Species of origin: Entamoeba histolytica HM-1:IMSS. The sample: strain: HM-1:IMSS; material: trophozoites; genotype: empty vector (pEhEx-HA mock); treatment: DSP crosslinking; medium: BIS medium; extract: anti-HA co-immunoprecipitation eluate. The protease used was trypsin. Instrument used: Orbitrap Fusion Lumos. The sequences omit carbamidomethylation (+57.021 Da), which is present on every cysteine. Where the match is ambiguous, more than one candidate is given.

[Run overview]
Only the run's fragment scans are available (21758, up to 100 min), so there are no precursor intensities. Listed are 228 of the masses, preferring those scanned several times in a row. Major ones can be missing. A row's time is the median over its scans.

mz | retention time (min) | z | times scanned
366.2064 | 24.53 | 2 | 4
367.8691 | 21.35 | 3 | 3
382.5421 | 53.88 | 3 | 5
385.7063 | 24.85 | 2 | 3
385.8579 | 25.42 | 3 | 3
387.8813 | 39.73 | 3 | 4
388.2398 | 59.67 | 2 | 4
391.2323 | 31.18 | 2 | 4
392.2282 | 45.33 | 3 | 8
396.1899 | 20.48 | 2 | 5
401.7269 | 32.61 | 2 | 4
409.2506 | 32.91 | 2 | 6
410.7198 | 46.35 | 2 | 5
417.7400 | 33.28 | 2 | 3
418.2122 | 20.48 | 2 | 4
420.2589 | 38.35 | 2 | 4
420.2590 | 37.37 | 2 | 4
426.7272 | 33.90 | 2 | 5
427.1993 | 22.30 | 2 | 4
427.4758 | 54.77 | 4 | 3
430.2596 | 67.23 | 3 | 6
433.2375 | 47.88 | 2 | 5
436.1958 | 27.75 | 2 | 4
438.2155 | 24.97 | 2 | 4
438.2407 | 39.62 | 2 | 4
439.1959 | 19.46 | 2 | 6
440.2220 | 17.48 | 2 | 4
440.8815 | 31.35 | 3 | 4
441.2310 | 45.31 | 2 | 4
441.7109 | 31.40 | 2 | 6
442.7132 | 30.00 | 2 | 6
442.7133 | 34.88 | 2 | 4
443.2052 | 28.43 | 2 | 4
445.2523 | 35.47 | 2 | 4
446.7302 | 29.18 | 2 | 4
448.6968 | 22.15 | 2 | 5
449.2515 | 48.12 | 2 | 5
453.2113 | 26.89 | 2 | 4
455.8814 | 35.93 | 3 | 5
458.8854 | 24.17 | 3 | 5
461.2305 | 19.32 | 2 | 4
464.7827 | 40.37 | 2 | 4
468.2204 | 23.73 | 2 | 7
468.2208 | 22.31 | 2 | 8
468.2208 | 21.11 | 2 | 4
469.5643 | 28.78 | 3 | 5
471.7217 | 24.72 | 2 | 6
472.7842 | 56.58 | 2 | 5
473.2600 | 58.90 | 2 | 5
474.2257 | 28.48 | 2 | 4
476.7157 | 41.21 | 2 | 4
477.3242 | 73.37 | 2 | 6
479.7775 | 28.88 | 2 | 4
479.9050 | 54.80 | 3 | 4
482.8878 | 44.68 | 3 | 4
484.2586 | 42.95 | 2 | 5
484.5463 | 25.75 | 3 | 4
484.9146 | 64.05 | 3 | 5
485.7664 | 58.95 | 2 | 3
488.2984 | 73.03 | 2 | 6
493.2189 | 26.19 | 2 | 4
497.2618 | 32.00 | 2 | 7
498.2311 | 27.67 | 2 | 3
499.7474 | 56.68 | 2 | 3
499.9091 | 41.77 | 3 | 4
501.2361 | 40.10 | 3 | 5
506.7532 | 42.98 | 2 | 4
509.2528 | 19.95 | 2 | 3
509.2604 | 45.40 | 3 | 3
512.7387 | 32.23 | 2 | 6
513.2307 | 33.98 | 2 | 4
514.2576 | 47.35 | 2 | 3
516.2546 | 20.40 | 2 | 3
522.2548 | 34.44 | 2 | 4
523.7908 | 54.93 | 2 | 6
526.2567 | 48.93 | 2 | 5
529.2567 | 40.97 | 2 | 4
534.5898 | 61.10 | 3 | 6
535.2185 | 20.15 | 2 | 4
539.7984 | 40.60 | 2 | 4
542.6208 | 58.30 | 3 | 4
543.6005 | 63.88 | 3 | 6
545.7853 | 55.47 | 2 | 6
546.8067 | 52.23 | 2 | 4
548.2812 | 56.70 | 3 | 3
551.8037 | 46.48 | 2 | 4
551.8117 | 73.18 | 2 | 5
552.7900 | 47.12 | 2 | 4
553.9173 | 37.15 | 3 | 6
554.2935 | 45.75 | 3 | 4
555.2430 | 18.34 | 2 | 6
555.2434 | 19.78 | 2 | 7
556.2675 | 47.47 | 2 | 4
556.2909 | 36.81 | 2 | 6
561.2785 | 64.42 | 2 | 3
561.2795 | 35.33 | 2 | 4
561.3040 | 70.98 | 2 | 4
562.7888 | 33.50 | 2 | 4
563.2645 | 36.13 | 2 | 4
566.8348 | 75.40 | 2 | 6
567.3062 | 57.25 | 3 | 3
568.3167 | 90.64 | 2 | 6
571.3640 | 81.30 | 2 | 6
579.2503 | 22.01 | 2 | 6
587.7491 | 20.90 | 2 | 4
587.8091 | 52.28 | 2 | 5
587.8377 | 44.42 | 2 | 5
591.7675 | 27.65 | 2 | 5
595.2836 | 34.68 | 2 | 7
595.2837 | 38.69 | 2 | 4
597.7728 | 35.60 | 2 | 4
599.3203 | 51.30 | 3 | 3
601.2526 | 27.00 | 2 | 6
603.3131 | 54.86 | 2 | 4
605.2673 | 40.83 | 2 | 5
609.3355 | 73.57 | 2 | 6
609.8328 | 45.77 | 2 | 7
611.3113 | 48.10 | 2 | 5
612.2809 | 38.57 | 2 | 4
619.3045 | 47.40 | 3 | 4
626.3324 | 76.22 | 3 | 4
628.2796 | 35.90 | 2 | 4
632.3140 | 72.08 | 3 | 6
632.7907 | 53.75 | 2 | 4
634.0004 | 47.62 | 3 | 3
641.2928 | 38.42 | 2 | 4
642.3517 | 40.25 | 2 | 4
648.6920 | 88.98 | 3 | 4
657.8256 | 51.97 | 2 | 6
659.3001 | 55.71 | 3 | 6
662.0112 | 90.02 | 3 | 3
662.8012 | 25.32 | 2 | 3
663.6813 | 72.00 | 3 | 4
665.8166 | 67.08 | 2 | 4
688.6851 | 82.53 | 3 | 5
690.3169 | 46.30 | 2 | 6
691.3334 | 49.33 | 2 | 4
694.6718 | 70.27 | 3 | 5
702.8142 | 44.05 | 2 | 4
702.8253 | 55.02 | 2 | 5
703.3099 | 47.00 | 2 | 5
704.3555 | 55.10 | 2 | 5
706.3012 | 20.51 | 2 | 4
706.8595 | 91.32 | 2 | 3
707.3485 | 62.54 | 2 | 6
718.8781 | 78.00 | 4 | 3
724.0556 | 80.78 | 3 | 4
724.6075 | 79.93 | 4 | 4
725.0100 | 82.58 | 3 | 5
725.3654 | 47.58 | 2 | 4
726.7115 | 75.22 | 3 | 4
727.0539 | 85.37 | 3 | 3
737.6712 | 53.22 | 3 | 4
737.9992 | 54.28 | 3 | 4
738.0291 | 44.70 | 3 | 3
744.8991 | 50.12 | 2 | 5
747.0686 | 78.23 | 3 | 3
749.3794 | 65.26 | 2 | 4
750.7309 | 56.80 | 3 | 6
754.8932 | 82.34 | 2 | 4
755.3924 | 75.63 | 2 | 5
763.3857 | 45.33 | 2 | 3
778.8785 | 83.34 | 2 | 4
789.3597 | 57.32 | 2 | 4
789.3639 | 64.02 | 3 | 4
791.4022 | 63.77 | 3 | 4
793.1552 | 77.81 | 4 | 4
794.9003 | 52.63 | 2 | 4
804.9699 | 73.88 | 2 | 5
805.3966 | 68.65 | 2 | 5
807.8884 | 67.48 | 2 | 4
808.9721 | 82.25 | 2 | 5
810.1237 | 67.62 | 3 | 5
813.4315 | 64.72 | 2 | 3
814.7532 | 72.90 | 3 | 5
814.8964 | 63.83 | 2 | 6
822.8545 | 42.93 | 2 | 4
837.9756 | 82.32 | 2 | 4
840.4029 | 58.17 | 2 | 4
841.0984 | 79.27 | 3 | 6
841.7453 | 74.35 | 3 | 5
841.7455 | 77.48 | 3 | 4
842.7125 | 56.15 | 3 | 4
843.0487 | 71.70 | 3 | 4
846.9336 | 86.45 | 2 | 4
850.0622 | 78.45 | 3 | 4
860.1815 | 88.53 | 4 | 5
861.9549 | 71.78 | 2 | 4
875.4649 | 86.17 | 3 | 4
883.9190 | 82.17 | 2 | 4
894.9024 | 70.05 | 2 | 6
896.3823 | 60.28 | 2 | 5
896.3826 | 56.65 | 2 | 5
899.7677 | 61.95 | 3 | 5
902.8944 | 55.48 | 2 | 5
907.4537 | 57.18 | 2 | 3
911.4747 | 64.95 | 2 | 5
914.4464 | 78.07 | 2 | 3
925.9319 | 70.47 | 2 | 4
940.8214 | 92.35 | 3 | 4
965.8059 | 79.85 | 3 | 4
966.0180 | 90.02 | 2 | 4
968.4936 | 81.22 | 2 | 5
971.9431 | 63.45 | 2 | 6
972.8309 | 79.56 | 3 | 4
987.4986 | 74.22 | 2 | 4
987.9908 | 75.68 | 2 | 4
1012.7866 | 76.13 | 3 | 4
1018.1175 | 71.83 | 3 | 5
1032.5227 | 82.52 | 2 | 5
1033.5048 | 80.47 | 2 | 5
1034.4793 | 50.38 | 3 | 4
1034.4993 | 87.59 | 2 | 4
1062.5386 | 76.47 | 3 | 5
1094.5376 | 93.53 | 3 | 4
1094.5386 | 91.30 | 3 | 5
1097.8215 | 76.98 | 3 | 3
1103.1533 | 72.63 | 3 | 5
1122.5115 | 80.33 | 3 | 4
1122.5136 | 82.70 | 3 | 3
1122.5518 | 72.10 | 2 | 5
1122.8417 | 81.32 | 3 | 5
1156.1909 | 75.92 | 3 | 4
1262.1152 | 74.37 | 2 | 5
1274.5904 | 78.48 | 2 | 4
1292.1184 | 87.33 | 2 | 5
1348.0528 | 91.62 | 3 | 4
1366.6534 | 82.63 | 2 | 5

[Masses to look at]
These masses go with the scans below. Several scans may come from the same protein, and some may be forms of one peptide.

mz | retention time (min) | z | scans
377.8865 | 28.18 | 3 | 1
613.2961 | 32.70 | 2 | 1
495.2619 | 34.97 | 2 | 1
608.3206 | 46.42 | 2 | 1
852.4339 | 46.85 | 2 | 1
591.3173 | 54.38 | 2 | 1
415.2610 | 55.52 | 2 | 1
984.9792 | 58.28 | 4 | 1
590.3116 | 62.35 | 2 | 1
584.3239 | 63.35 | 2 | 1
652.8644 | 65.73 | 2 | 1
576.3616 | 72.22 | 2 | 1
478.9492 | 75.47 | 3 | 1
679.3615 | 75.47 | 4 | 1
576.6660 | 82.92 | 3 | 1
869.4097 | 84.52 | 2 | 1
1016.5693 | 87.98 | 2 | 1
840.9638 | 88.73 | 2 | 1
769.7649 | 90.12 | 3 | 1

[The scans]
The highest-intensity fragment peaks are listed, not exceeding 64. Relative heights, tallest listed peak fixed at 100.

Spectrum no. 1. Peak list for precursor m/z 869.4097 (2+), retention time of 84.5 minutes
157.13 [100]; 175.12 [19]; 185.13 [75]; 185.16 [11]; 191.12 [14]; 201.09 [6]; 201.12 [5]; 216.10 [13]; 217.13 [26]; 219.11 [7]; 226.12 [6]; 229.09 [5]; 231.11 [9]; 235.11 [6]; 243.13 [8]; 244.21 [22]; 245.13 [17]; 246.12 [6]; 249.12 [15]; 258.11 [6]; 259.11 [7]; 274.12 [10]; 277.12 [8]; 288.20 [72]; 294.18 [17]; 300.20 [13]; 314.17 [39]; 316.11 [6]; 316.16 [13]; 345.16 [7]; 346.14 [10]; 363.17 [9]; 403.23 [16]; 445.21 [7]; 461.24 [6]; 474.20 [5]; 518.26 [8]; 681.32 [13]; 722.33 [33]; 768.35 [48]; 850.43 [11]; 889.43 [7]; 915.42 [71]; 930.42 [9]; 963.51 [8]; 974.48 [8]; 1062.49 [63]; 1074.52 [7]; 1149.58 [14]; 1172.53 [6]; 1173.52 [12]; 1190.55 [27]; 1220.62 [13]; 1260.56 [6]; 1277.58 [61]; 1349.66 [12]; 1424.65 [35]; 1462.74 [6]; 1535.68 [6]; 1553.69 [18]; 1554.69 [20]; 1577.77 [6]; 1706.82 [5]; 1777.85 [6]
Sequence: AIEFSQFFSYDDLR 99%
From: AP-1 complex subunit gamma (EHI_196890, C4LVA7)
Annotation:
a(2): 157.13
y(1): 175.12
b(2): 185.13
int SQ: 216.10
int FS: 235.11
int IE: 243.13
int EF-CO: 249.12
int EF-H2O: 259.11
int EF: 277.12
y(2): 288.20
b(3): 314.17
int FSQ-H2O: 345.16
int FSQ: 363.17
y(3): 403.23
b(4): 461.24
y(4): 518.26
y(5): 681.32
y(6): 768.35
y(7): 915.42
y(8): 1062.49
y(9)-H2O: 1172.53
y(9)-NH3: 1173.52
y(9): 1190.55
y(10)-NH3: 1260.56
y(10): 1277.58
y(11): 1424.65
y(12)-H2O: 1535.68
y(12): 1553.69
y(12) isotope: 1554.69

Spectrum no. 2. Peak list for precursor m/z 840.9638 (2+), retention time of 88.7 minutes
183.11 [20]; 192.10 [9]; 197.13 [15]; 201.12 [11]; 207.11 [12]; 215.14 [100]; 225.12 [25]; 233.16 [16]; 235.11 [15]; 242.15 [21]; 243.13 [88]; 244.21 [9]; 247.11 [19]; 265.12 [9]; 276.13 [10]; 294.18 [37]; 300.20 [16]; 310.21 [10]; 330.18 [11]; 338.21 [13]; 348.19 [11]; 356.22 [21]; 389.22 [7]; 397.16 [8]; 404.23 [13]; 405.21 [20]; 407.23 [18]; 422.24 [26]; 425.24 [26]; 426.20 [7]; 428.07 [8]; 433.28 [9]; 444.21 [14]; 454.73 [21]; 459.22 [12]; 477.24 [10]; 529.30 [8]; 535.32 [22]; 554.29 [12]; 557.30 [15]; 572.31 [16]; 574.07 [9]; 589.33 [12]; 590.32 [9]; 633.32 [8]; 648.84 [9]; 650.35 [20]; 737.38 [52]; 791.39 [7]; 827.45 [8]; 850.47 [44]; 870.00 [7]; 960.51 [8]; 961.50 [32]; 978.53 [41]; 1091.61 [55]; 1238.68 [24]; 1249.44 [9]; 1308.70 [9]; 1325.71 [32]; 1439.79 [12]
Sequence: ELLSFLQLSDIQFK 99%
From: AP-1 complex subunit gamma (EHI_196890, C4LVA7)
Annotation:
int LS-H2O: 183.11
int LS: 201.12
int SF-CO: 207.11
a(2): 215.14
b(2)-H2O: 225.12
int SF: 235.11
int LQ: 242.15
b(2): 243.13
int QF: 276.13
y(2): 294.18
int LSF-H2O: 330.18
b(3)-H2O: 338.21
int LSF: 348.19
b(3): 356.22
int FLQ: 389.22
y(3)-H2O: 404.23
y(3)-NH3: 405.21
y(3): 422.24
b(4)-H2O: 425.24
int QLSD: 444.21
y(4): 535.32
b(5)-H2O: 572.31
b(5): 590.32
y(5)-NH3: 633.32
y(5): 650.35
y(6): 737.38
y(7): 850.47
y(8)-H2O: 960.51
y(8)-NH3: 961.50
y(8): 978.53
y(9): 1091.61
y(10): 1238.68
y(11): 1325.71

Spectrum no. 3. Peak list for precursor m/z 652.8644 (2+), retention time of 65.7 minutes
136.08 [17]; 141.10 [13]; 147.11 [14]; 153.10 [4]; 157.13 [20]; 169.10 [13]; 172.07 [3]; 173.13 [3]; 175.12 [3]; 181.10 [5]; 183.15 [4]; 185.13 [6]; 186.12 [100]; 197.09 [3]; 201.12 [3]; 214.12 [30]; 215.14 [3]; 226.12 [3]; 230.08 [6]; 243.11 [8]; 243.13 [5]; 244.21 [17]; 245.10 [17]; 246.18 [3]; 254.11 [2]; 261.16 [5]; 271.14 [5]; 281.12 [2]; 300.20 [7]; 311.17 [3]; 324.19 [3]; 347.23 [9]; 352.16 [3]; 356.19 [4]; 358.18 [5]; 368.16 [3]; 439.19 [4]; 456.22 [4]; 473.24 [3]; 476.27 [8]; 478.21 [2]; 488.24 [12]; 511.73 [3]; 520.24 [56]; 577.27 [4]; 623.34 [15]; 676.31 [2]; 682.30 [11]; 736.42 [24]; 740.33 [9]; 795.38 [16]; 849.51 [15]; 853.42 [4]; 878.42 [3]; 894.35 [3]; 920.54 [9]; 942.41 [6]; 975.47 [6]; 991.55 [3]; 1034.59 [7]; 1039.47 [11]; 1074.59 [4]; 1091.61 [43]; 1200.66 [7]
Sequence: NVGNAILFETVK 99%
From: AP-1 complex subunit gamma (EHI_196890, C4LVA7)
Annotation:
y(1): 147.11
int AI-CO: 157.13
int GN: 172.07
int TV-CO: 173.13
int AI: 185.13
a(2): 186.12
b(2)-NH3: 197.09
int TV: 201.12
b(2): 214.12
int GNA: 243.11
y(2): 246.18
b(3)-NH3: 254.11
int LF: 261.16
b(3): 271.14
y(3): 347.23
int GNAI: 356.19
b(4)-NH3: 368.16
b(5)-NH3: 439.19
b(5): 456.22
y(4): 476.27
y(5): 623.34
y(6): 736.42
y(7): 849.51
y(8): 920.54
y(9): 1034.59
y(10)-NH3: 1074.59
y(10): 1091.61

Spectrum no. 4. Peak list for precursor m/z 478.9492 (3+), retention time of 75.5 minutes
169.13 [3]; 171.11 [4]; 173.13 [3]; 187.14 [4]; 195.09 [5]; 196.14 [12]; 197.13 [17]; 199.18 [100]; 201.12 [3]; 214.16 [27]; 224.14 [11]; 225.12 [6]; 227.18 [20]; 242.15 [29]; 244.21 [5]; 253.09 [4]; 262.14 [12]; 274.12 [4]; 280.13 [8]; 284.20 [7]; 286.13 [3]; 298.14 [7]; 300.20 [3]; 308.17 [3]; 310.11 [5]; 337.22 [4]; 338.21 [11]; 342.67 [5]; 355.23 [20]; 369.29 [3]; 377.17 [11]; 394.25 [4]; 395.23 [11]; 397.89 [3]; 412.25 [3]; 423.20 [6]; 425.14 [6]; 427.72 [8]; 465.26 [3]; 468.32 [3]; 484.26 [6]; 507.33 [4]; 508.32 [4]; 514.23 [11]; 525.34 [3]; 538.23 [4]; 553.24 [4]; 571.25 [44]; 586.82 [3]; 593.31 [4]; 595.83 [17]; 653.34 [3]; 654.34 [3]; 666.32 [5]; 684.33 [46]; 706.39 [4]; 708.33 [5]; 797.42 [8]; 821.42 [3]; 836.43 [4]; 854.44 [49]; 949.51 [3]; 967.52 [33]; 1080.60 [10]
Sequence: LIQLLGILGHDDK 99%
From: AP-1 complex subunit gamma (EHI_196890, C4LVA7)
Annotation:
int LG: 171.11
int GH: 195.09
a(2): 199.18
int IQ-CO: 214.16
b(2): 227.18
int IQ: 242.15
int HD: 253.09
y(2): 262.14
int LLG: 284.20
y(5)(2+): 286.13
int LGH: 308.17
int GHD: 310.11
b(3)-H2O: 337.22
b(3)-NH3: 338.21
y(6)(2+): 342.67
b(3): 355.23
y(3): 377.17
int QLLG: 412.25
int LGHD: 423.20
int GHDD: 425.14
y(8)(2+): 427.72
b(4): 468.32
y(9)(2+): 484.26
y(4): 514.23
y(5)-H2O: 553.24
y(5): 571.25
y(11)-H2O(2+): 595.83
y(6)-H2O: 666.32
y(6): 684.33
y(7): 797.42
y(8)-H2O: 836.43
y(8): 854.44
y(9)-H2O: 949.51
y(9): 967.52
y(10): 1080.60

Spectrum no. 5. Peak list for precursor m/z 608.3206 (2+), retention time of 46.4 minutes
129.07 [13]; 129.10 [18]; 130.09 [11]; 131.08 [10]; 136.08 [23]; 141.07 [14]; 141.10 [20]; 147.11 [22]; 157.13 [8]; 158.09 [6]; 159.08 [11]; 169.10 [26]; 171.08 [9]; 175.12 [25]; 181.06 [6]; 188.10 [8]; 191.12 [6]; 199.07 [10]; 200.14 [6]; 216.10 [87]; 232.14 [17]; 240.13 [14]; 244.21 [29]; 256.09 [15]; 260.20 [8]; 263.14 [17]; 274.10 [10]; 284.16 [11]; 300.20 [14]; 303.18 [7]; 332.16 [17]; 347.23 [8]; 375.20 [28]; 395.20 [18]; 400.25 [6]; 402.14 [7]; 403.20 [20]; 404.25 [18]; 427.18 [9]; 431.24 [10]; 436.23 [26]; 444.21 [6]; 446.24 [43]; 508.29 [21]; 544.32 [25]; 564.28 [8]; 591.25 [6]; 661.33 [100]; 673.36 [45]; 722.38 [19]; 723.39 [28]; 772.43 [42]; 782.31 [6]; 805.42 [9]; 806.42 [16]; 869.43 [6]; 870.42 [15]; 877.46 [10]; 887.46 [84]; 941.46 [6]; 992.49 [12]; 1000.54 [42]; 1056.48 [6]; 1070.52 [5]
Sequence: TNIDVELQQR 99%
From: AP-1 complex subunit gamma (EHI_196890, C4LVA7)
Annotation:
y(1)-NH3: 158.09
y(1): 175.12
a(2): 188.10
b(2)-NH3: 199.07
b(2): 216.10
y(2): 303.18
b(4)-NH3: 427.18
y(3): 431.24
b(4): 444.21
y(4): 544.32
y(5): 673.36
y(6): 772.43
y(7)-NH3: 870.42
y(7): 887.46
y(8): 1000.54
Probable co-eluting peptide: GTDAM(+15.99)DVLYGR (2+), giving b(2) 159.08, y(2) 232.14, b(3) 274.10, y(3) 395.20, y(4) 508.29, y(6) 722.38

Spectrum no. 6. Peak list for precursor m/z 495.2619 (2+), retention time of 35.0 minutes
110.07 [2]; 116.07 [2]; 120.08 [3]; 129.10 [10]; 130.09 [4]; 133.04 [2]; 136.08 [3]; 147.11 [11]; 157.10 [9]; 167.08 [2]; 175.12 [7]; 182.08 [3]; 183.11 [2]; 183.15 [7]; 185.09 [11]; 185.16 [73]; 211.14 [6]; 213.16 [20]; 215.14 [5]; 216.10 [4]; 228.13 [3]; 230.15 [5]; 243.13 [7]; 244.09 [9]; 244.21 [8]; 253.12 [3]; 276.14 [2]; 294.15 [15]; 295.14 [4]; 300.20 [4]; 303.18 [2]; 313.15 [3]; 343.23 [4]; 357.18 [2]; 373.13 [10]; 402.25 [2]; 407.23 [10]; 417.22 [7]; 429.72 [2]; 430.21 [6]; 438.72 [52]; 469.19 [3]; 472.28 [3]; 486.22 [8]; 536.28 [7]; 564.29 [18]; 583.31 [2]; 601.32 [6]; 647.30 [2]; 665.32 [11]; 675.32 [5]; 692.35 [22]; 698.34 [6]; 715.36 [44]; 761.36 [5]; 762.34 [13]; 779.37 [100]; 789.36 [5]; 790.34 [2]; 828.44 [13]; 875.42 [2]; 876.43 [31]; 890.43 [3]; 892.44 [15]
Sequence: IPSQFNQR 99%
From: AP-1 complex subunit gamma (EHI_196890, C4LVA7)
Annotation:
immonium F: 120.08
int PS-CO: 157.10
int PS-H2O: 167.08
y(1): 175.12
a(2): 183.15
int PS: 185.09
b(2): 211.14
int SQ: 216.10
int PSQ-H2O: 295.14
y(2): 303.18
int PSQ: 313.15
y(3): 417.22
y(7)-H2O(2+): 429.72
y(7)-NH3(2+): 430.21
y(7)(2+): 438.72
y(4): 564.29
y(5)-NH3: 675.32
y(5): 692.35
y(7): 876.43
Probable co-eluting peptide: VLNEELM(+15.99)K (2+), giving y(1) 147.11, b(2) 213.16, y(2) 294.15, y(3) 407.23, y(4) 536.28, y(5) 665.32, y(7) 892.44

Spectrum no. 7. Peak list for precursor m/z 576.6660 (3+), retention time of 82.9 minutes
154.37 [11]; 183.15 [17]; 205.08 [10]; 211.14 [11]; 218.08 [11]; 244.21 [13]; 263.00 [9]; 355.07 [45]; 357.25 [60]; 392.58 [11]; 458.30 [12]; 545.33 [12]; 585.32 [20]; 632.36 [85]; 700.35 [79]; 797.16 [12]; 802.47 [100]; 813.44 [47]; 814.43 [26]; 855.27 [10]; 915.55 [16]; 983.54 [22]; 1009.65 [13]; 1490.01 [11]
Sequence: KDDLLDILGISSTPIK 99%
From: AP-1 complex subunit gamma (EHI_196890, C4LVA7)
Annotation:
int PI-CO: 183.15
int PI: 211.14
y(3): 357.25
y(4): 458.30
y(5): 545.33
b(5): 585.32
y(6): 632.36
b(6): 700.35
y(8): 802.47
b(7): 813.44
y(9): 915.55
b(9): 983.54

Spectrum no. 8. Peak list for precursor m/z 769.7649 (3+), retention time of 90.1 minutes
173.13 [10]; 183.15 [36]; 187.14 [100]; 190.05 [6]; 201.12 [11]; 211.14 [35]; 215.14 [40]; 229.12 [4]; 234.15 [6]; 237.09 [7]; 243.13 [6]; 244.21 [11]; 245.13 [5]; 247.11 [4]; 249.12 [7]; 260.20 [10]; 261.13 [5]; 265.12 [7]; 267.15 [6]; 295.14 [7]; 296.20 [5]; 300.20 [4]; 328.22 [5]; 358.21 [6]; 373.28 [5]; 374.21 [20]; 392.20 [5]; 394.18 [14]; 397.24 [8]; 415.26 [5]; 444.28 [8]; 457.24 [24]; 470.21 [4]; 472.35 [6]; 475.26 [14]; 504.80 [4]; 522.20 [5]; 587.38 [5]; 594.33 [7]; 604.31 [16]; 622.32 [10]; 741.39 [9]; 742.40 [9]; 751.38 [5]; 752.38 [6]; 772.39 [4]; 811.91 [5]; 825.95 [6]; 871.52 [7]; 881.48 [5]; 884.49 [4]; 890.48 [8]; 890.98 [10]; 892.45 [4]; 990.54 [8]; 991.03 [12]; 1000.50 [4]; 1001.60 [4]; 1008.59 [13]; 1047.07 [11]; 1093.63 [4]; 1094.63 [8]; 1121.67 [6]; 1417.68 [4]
Sequence: TILSIEADETLLHNAVDVLIK 99%
From: AP-1 complex subunit gamma (EHI_196890, C4LVA7)
Annotation:
y(3)(2+): 187.14
b(2): 215.14
y(2): 260.20
b(3): 328.22
y(3): 373.28
b(4)-H2O: 397.24
b(4): 415.26
y(4): 472.35
y(9)(2+): 504.80
y(5): 587.38
y(15)(2+): 825.95
y(8): 871.52
y(16)-H2O(2+): 881.48
y(16)(2+): 890.48
y(16)(2+) isotope: 890.98
y(18)(2+): 990.54
y(18)(2+) isotope: 991.03
y(9): 1008.59
y(19)(2+): 1047.07
y(10): 1121.67

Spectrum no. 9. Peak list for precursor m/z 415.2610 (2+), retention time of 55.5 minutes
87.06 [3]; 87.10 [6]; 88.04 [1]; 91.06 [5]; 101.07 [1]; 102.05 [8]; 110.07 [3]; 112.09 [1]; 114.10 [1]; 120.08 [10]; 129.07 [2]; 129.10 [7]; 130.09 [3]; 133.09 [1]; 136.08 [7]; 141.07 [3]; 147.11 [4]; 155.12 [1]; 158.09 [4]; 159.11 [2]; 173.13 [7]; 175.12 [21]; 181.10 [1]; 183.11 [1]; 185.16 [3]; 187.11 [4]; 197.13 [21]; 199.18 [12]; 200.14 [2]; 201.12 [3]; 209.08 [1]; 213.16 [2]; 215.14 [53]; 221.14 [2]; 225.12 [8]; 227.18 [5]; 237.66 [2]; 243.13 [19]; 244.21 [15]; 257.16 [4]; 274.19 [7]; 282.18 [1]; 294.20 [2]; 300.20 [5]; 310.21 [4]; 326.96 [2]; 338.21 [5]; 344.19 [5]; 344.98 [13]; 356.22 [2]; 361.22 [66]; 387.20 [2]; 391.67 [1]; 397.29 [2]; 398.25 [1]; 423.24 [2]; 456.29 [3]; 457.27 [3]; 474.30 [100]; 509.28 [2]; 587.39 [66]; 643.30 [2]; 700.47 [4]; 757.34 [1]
Sequence: ELILSVR 99%
From: AP-1 complex subunit gamma (EHI_196890, C4LVA7)
Annotation:
a(1): 102.05
immonium R-NH3: 112.09
y(1)-NH3: 158.09
int SV-CO: 159.11
int LS-CO: 173.13
y(1): 175.12
int LS-H2O: 183.11
int SV: 187.11
int LI-CO: 199.18
int LS: 201.12
a(2): 215.14
b(2)-H2O: 225.12
int LI: 227.18
y(4)(2+): 237.66
b(2): 243.13
y(2)-NH3: 257.16
y(2): 274.19
y(5)(2+): 294.20
b(3)-H2O: 338.21
y(3)-NH3: 344.19
b(3): 356.22
y(3): 361.22
y(4)-H2O: 456.29
y(4)-NH3: 457.27
y(4): 474.30
y(5): 587.39
y(6): 700.47

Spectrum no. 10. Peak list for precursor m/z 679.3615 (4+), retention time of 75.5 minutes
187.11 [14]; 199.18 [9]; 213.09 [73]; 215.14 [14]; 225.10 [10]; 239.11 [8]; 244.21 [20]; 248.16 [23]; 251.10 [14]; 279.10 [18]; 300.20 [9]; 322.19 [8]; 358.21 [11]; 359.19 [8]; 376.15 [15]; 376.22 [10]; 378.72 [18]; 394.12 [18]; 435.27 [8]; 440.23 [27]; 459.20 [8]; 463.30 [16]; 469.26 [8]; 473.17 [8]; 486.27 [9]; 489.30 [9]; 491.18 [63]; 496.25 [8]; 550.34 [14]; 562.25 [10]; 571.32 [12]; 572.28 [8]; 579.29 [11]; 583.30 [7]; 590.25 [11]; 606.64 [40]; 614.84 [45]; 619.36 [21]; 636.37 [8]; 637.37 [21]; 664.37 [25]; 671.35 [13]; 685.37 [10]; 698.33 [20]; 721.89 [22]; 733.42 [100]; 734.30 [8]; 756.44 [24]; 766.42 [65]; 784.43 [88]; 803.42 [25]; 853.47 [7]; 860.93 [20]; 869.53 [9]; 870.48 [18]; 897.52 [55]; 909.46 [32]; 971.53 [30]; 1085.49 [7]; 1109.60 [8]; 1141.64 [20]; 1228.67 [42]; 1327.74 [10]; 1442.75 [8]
Sequence: LLVHSSFIPDYDVSGITHPFLQTK 99%
From: AP-1 complex subunit gamma (EHI_196890, C4LVA7)
Annotation:
int VS: 187.11
a(2): 199.18
int PD: 213.09
int IT: 215.14
int HS: 225.10
int TH: 239.11
y(2): 248.16
int DY-CO: 251.10
int DY: 279.10
y(3)-H2O: 358.21
y(3)-NH3: 359.19
int PDY: 376.15
y(3): 376.22
int DYD: 394.12
int HSSF: 459.20
b(4): 463.30
y(8)(2+): 486.27
y(4): 489.30
int PDYD: 491.18
b(5): 550.34
y(10)(2+): 571.32
int PDYDV: 590.25
y(16)(3+): 606.64
y(11)(2+): 614.84
b(6)-H2O: 619.36
y(5): 636.37
b(6): 637.37
y(12)(2+): 664.37
y(13)(2+): 721.89
y(6): 733.42
a(7): 756.44
b(7)-H2O: 766.42
b(7): 784.43
y(14)(2+): 803.42
y(15)(2+): 860.93
a(8): 869.53
y(7): 870.48
b(8): 897.52
y(16)(2+): 909.46
y(8): 971.53
b(10): 1109.60
y(10): 1141.64
y(11): 1228.67
y(12): 1327.74
y(13): 1442.75

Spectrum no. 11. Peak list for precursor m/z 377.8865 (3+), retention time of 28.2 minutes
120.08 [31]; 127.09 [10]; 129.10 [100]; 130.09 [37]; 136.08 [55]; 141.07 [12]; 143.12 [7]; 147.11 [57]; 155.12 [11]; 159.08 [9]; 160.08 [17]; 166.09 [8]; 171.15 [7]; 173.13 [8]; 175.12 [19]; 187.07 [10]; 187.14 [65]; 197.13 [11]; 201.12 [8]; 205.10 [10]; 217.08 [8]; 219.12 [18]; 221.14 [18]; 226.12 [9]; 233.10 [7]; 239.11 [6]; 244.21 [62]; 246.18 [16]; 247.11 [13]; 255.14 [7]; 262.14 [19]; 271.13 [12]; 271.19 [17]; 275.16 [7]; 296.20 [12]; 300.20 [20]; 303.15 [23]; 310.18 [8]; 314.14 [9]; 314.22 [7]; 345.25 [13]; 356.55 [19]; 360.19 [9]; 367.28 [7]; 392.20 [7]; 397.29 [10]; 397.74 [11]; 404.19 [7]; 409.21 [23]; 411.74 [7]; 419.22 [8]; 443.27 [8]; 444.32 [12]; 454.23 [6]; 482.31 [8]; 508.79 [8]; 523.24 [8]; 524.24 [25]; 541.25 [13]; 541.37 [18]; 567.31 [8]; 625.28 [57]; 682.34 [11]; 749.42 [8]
Sequence: M(+15.99)VTDKPVVVK 99%
From: AP-1 complex subunit gamma (EHI_196890, C4LVA7)
Annotation:
y(1)-H2O: 129.10
y(1)-NH3: 130.09
y(1): 147.11
y(3)(2+): 173.13
a(2): 219.12
y(2): 246.18
b(2): 247.11
y(5)(2+): 271.19
y(3): 345.25
parent-CH4SO(3+): 356.55
y(8)(2+): 443.27
y(4): 444.32
y(5): 541.37

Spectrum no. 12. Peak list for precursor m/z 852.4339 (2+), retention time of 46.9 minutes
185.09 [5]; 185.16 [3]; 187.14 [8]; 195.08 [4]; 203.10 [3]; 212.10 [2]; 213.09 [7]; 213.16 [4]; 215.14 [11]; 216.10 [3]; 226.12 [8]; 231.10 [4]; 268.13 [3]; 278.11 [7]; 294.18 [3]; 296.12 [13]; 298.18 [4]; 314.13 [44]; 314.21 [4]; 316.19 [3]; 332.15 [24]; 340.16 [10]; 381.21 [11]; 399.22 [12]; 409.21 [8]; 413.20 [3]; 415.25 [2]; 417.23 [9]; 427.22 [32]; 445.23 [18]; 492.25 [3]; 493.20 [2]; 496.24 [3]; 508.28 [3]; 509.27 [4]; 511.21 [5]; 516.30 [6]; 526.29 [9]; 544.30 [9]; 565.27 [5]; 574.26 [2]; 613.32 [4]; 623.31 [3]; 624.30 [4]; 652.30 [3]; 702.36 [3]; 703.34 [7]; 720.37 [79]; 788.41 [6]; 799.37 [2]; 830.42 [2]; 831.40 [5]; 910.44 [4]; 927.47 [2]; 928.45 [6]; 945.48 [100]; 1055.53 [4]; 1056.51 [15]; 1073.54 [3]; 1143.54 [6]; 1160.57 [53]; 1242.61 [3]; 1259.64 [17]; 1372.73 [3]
Sequence: ETTLVSQPQPNQSFK 99%
From: AP-1 complex subunit gamma (EHI_196890, C4LVA7)
Annotation:
int LV-CO: 185.16
int TL-CO: 187.14
a(2): 203.10
int PN: 212.10
b(2)-H2O: 213.09
int LV: 213.16
int TL: 215.14
int SQ: 216.10
int QP: 226.12
b(2): 231.10
y(2): 294.18
int TTL-H2O: 298.18
b(3)-H2O: 314.13
int TLV: 314.21
int TTL: 316.19
b(3): 332.15
int QPN: 340.16
y(3): 381.21
int TTLV: 415.25
a(4): 417.23
b(4)-H2O: 427.22
b(4): 445.23
y(4)-NH3: 492.25
y(4): 509.27
a(5): 516.30
b(5)-H2O: 526.29
b(5): 544.30
int PQPNQ: 565.27
int PNQSF: 574.26
b(6)-H2O: 613.32
y(5): 623.31
int PQPNQS: 652.30
y(6)-H2O: 702.36
y(6)-NH3: 703.34
y(6): 720.37
y(7)-H2O: 830.42
y(7)-NH3: 831.40
y(8)-H2O: 927.47
y(8)-NH3: 928.45
y(8): 945.48
y(9)-H2O: 1055.53
y(9)-NH3: 1056.51
y(9): 1073.54
y(10)-NH3: 1143.54
y(10): 1160.57
y(11)-NH3: 1242.61
y(11): 1259.64
y(12): 1372.73

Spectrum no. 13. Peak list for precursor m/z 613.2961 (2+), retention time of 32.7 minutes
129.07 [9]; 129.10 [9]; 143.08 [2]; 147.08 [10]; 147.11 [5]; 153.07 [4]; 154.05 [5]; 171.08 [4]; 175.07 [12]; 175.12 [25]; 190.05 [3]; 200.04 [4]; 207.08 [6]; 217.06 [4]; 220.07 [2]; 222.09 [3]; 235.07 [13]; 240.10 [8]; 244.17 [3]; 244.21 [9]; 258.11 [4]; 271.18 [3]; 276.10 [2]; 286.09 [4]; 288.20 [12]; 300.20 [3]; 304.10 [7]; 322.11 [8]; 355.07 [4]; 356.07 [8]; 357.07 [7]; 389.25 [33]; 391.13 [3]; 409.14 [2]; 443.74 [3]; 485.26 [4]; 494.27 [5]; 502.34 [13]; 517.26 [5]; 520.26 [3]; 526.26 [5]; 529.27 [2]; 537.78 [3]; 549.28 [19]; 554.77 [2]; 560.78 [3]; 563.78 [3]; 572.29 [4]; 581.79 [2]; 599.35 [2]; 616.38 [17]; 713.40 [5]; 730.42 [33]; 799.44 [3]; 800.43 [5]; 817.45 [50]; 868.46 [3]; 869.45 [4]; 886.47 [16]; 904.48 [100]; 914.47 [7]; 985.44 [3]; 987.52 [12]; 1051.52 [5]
Sequence: SSM(+15.99)SSNNLTIR 99%
From: AP-1 complex subunit gamma (EHI_196890, C4LVA7)
Annotation:
a(2): 147.08
b(2): 175.07
y(1): 175.12
int SM(+15.99)-CO: 207.08
int SM(+15.99)-H2O: 217.06
int SM(+15.99): 235.07
b(3)-CH4SO: 258.11
y(2)-NH3: 271.18
y(2): 288.20
b(3)-H2O: 304.10
b(3): 322.11
y(3): 389.25
b(4)-H2O: 391.13
b(4): 409.14
y(8)-H2O(2+): 443.74
y(9)-CH4SO(2+): 494.27
y(4): 502.34
y(9)-H2O(2+): 517.26
y(9)(2+): 526.26
y(10)-H2O(2+): 560.78
y(5)-NH3: 599.35
y(5): 616.38
y(6)-NH3: 713.40
y(6): 730.42
y(7)-H2O: 799.44
y(7)-NH3: 800.43
y(7): 817.45
y(8)-H2O: 886.47
y(8): 904.48
y(9)-CH4SO: 987.52
y(9): 1051.52

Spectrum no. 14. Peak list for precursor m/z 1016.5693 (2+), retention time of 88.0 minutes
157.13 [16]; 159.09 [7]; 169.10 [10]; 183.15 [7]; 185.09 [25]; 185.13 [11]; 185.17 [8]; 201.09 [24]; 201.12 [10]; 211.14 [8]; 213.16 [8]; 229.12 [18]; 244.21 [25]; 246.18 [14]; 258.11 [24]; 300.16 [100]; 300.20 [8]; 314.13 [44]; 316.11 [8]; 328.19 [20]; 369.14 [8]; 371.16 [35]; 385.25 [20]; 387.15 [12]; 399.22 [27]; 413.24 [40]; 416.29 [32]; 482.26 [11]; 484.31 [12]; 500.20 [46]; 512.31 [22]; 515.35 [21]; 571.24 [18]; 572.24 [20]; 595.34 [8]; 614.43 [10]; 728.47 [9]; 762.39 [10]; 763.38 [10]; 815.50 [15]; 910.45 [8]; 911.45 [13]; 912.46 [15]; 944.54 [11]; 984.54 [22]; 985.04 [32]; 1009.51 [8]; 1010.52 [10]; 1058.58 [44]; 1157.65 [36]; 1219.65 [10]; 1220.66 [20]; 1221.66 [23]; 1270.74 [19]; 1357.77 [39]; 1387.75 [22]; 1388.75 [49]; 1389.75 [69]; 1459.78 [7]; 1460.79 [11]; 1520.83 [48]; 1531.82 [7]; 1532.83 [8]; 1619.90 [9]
Sequence: ALDLVYSLVNESNVVGLVK 99%
From: AP-1 complex subunit gamma (EHI_196890, C4LVA7)
Annotation:
a(2): 157.13
b(2): 185.13
y(2): 246.18
b(3): 300.16
int DLV: 328.19
a(4): 385.25
b(4): 413.24
y(4): 416.29
a(5): 484.31
b(5): 512.31
y(5): 515.35
y(6): 614.43
y(7): 728.47
y(8): 815.50
y(9): 944.54
y(10): 1058.58
y(11): 1157.65
y(12): 1270.74
y(13): 1357.77
y(14): 1520.83
y(15): 1619.90

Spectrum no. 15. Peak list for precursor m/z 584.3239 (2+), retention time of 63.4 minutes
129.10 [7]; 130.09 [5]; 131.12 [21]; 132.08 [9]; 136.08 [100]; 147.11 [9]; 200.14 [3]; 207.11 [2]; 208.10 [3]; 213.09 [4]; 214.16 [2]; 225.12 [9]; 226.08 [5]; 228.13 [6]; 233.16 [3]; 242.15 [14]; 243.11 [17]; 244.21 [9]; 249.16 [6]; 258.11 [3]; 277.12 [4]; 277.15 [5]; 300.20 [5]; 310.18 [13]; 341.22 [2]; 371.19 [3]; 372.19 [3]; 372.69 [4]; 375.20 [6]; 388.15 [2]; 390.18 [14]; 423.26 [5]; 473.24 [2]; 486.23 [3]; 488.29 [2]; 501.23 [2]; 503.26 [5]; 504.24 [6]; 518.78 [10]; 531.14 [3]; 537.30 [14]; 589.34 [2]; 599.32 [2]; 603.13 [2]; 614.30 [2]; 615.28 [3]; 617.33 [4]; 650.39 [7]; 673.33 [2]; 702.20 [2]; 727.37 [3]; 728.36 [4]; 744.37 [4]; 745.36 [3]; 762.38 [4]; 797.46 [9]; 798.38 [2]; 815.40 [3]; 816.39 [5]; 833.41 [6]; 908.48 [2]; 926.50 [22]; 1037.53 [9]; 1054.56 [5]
Sequence: IQEFINIYK 99%
From: AP-1 complex subunit gamma (EHI_196890, C4LVA7)
Annotation:
y(1)-H2O: 129.10
y(1)-NH3: 130.09
immonium Y: 136.08
y(1): 147.11
int IN-CO: 200.14
a(2): 214.16
b(2)-NH3: 225.12
int IN: 228.13
b(2): 242.15
int IY-CO: 249.16
int QE: 258.11
int EF: 277.12
int IY: 277.15
y(2): 310.18
int INI: 341.22
b(3): 371.19
int FIN: 375.20
y(3): 423.26
int FINI: 488.29
b(4)-NH3: 501.23
int EFIN: 504.24
y(8)-H2O(2+): 518.78
y(4): 537.30
y(5): 650.39
b(6)-H2O: 727.37
b(6)-NH3: 728.36
y(6): 797.46
y(7)-H2O: 908.48
y(7): 926.50
y(8)-NH3: 1037.53
y(8): 1054.56

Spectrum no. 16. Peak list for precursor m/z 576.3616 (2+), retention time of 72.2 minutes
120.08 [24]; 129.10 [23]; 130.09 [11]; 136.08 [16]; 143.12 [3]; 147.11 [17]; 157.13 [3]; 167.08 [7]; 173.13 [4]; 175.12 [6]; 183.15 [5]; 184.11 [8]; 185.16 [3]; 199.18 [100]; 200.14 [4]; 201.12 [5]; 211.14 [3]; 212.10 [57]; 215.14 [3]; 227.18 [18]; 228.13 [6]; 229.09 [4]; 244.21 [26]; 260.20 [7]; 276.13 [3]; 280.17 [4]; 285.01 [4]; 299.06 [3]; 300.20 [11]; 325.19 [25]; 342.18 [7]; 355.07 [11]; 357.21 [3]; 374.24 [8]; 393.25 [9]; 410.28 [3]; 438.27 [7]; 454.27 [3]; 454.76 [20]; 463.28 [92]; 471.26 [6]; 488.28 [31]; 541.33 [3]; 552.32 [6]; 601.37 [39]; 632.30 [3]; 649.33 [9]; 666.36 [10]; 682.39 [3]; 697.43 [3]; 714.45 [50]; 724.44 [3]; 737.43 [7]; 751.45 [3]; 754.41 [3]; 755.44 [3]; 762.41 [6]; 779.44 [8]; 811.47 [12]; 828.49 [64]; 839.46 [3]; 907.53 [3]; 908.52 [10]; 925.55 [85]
Sequence: LIPNLLNNLK 99%
From: AP-1 complex subunit gamma (EHI_196890, C4LVA7)
Annotation:
y(1)-H2O: 129.10
y(1)-NH3: 130.09
y(1): 147.11
int IP-CO: 183.15
int PN-CO: 184.11
a(2): 199.18
int NL-CO: 200.14
int IP: 211.14
int PN: 212.10
b(2): 227.18
int NL: 228.13
int NN: 229.09
y(2): 260.20
int IPN: 325.19
int LNN: 342.18
y(3)-NH3: 357.21
y(3): 374.24
a(4): 410.28
b(4): 438.27
y(8)-NH3(2+): 454.76
y(8)(2+): 463.28
y(4)-NH3: 471.26
y(4): 488.28
int PNLLN: 552.32
y(5): 601.37
int PNLLNN: 666.36
y(6)-NH3: 697.43
y(6): 714.45
y(7)-NH3: 811.47
y(7): 828.49
y(8)-NH3: 908.52
y(8): 925.55

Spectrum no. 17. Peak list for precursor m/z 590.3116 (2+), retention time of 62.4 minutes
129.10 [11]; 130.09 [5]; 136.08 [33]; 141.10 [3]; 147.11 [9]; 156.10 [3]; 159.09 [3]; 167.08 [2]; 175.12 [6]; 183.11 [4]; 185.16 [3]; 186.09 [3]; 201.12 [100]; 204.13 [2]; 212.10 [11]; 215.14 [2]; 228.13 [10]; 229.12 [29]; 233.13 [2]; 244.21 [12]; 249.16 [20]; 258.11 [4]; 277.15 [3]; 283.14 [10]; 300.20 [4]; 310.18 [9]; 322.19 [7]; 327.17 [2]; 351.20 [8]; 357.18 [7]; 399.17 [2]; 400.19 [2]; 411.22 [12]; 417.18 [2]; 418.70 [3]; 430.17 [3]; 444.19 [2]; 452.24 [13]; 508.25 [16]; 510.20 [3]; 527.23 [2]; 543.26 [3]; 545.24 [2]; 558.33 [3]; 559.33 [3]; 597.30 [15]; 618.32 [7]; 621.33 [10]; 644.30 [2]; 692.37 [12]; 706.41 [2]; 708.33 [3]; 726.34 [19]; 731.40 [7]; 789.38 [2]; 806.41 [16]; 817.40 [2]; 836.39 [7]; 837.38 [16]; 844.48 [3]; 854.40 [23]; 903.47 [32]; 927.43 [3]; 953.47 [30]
Sequence: YLPNAIGEFR 99%
From: AP-1 complex subunit gamma (EHI_196890, C4LVA7)
Annotation:
immonium Y: 136.08
y(1): 175.12
a(2): 249.16
b(2): 277.15
int PNA: 283.14
y(2): 322.19
y(8)(2+): 452.24
y(4): 508.25
y(5): 621.33
y(6): 692.37
y(7)-NH3: 789.38
y(7): 806.41
y(8): 903.47
Probable co-eluting peptide: DIVQEWTYK (2+), giving y(1) 147.11, b(2) 229.12, y(2) 310.18, y(3) 411.22, y(4) 597.30, y(5) 726.34, y(6) 854.40, y(7) 953.47

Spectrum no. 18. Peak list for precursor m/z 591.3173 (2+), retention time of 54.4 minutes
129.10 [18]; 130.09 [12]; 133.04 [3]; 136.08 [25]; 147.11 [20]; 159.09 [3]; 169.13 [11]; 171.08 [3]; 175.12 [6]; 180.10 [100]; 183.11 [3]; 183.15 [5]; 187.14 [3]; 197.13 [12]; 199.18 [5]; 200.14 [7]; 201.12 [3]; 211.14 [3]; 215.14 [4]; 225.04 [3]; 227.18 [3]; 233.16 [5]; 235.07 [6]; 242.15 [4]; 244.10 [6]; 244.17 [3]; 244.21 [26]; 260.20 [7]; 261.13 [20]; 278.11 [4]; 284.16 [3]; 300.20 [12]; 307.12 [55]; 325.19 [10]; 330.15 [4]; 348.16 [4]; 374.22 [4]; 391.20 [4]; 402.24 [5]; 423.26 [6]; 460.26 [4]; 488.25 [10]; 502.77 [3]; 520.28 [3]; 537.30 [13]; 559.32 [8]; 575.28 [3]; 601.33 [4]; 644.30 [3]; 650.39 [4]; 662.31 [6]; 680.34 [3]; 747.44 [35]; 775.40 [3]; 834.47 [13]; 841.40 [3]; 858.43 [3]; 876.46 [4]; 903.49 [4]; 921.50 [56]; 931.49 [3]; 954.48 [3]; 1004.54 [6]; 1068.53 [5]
Sequence: LM(+15.99)SSPINYIK 99%
From: AP-1 complex subunit gamma (EHI_196890, C4LVA7)
Annotation:
y(1)-H2O: 129.10
y(1)-NH3: 130.09
immonium Y: 136.08
y(1): 147.11
b(2)-CH4SO: 197.13
y(2): 260.20
b(2): 261.13
b(3)-CH4SO: 284.16
int PIN: 325.19
b(3)-H2O: 330.15
b(3): 348.16
y(6)(2+): 374.22
int INY: 391.20
y(3): 423.26
int PINY: 488.25
y(4)-NH3: 520.28
y(4): 537.30
parent-CH4SO(2+): 559.32
int PINYI: 601.33
y(5): 650.39
y(6): 747.44
y(7): 834.47
b(8)-CH4SO: 858.43
y(8)-H2O: 903.49
y(8): 921.50
y(9)-CH4SO: 1004.54
y(9): 1068.53

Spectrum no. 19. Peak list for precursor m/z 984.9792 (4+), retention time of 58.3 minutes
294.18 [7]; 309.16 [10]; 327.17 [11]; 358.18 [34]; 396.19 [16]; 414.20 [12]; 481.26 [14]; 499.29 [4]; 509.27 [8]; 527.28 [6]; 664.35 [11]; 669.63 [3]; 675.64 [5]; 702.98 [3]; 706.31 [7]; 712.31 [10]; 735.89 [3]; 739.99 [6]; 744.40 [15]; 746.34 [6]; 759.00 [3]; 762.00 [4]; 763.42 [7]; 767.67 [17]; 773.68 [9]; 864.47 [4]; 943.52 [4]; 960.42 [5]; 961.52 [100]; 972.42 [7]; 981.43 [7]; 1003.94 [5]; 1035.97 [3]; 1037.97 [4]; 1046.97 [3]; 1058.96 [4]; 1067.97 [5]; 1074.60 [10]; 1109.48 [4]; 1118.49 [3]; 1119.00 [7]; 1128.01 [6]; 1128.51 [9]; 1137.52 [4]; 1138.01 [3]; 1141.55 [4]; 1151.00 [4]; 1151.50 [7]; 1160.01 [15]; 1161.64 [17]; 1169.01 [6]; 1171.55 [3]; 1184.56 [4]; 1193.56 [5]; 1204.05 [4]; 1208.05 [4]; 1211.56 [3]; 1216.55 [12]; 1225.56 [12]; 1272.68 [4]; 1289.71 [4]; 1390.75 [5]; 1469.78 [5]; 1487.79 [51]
Sequence: M(+15.99)PIPENLHQETHSNQM(+15.99)SQTTIPTQSLPTVSTESLK 90%
From: AP-1 complex subunit gamma (EHI_196890, C4LVA7)
Annotation:
b(3)-CH4SO: 294.18
int PTQ-H2O: 309.16
int PTQ: 327.17
b(3): 358.18
int PTQS: 414.20
y(9)(2+): 481.26
int PTQSL: 527.28
y(6): 664.35
b(17)(3+): 669.63
b(18)(3+): 712.31
y(14)-NH3(2+): 735.89
y(14)(2+): 744.40
y(7): 763.42
y(8): 864.47
y(9)-H2O: 943.52
b(16)(2+): 960.42
y(9): 961.52
b(17)(2+): 1003.94
b(18)-H2O(2+): 1058.96
b(18)(2+): 1067.97
y(10): 1074.60
b(19)-H2O(2+): 1109.48
b(19)(2+): 1118.49
b(19)(2+) isotope: 1119.00
b(20)-H2O(2+): 1160.01
y(11): 1161.64
b(20)(2+): 1169.01
b(21)-H2O(2+): 1216.55
b(21)(2+): 1225.56
y(12)-NH3: 1272.68
y(12): 1289.71
y(13): 1390.75
y(14)-H2O: 1469.78
y(14): 1487.79

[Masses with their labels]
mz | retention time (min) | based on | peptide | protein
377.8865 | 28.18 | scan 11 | M(+15.99)VTDKPVVVK | AP-1 complex subunit gamma (C4LVA7)
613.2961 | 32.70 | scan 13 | SSM(+15.99)SSNNLTIR | AP-1 complex subunit gamma (C4LVA7)
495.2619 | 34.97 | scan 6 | IPSQFNQR | AP-1 complex subunit gamma (C4LVA7)
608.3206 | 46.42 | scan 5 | TNIDVELQQR | AP-1 complex subunit gamma (C4LVA7)
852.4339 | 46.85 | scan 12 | ETTLVSQPQPNQSFK | AP-1 complex subunit gamma (C4LVA7)
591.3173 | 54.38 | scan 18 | LM(+15.99)SSPINYIK | AP-1 complex subunit gamma (C4LVA7)
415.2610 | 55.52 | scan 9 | ELILSVR | AP-1 complex subunit gamma (C4LVA7)
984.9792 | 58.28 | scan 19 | M(+15.99)PIPENLHQETHSNQM(+15.99)SQTTIPTQSLPTVSTESLK | AP-1 complex subunit gamma (C4LVA7)
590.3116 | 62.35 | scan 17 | YLPNAIGEFR | AP-1 complex subunit gamma (C4LVA7)
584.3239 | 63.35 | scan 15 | IQEFINIYK | AP-1 complex subunit gamma (C4LVA7)
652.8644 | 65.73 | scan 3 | NVGNAILFETVK | AP-1 complex subunit gamma (C4LVA7)
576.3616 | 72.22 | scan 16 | LIPNLLNNLK | AP-1 complex subunit gamma (C4LVA7)
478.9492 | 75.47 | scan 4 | LIQLLGILGHDDK | AP-1 complex subunit gamma (C4LVA7)
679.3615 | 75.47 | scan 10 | LLVHSSFIPDYDVSGITHPFLQTK | AP-1 complex subunit gamma (C4LVA7)
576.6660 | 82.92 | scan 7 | KDDLLDILGISSTPIK | AP-1 complex subunit gamma (C4LVA7)
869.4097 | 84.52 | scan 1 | AIEFSQFFSYDDLR | AP-1 complex subunit gamma (C4LVA7)
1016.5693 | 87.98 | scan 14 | ALDLVYSLVNESNVVGLVK | AP-1 complex subunit gamma (C4LVA7)
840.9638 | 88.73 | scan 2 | ELLSFLQLSDIQFK | AP-1 complex subunit gamma (C4LVA7)
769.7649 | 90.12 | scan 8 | TILSIEADETLLHNAVDVLIK | AP-1 complex subunit gamma (C4LVA7)

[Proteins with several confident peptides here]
- Scans 1, 2, 3, 4, 5, 6, 7, 8, 9, 10, 11, 12, 13, 14, 15, 16, 17, 18 and 19: 19 peptides of AP-1 complex subunit gamma (EHI_196890, C4LVA7). These scans cover residues 6-12, 33-43, 142-151, 201-210, 212-258, 280-312, 362-394, 531-571, 578-627, 633-648 and 806-815 of its 837 residues.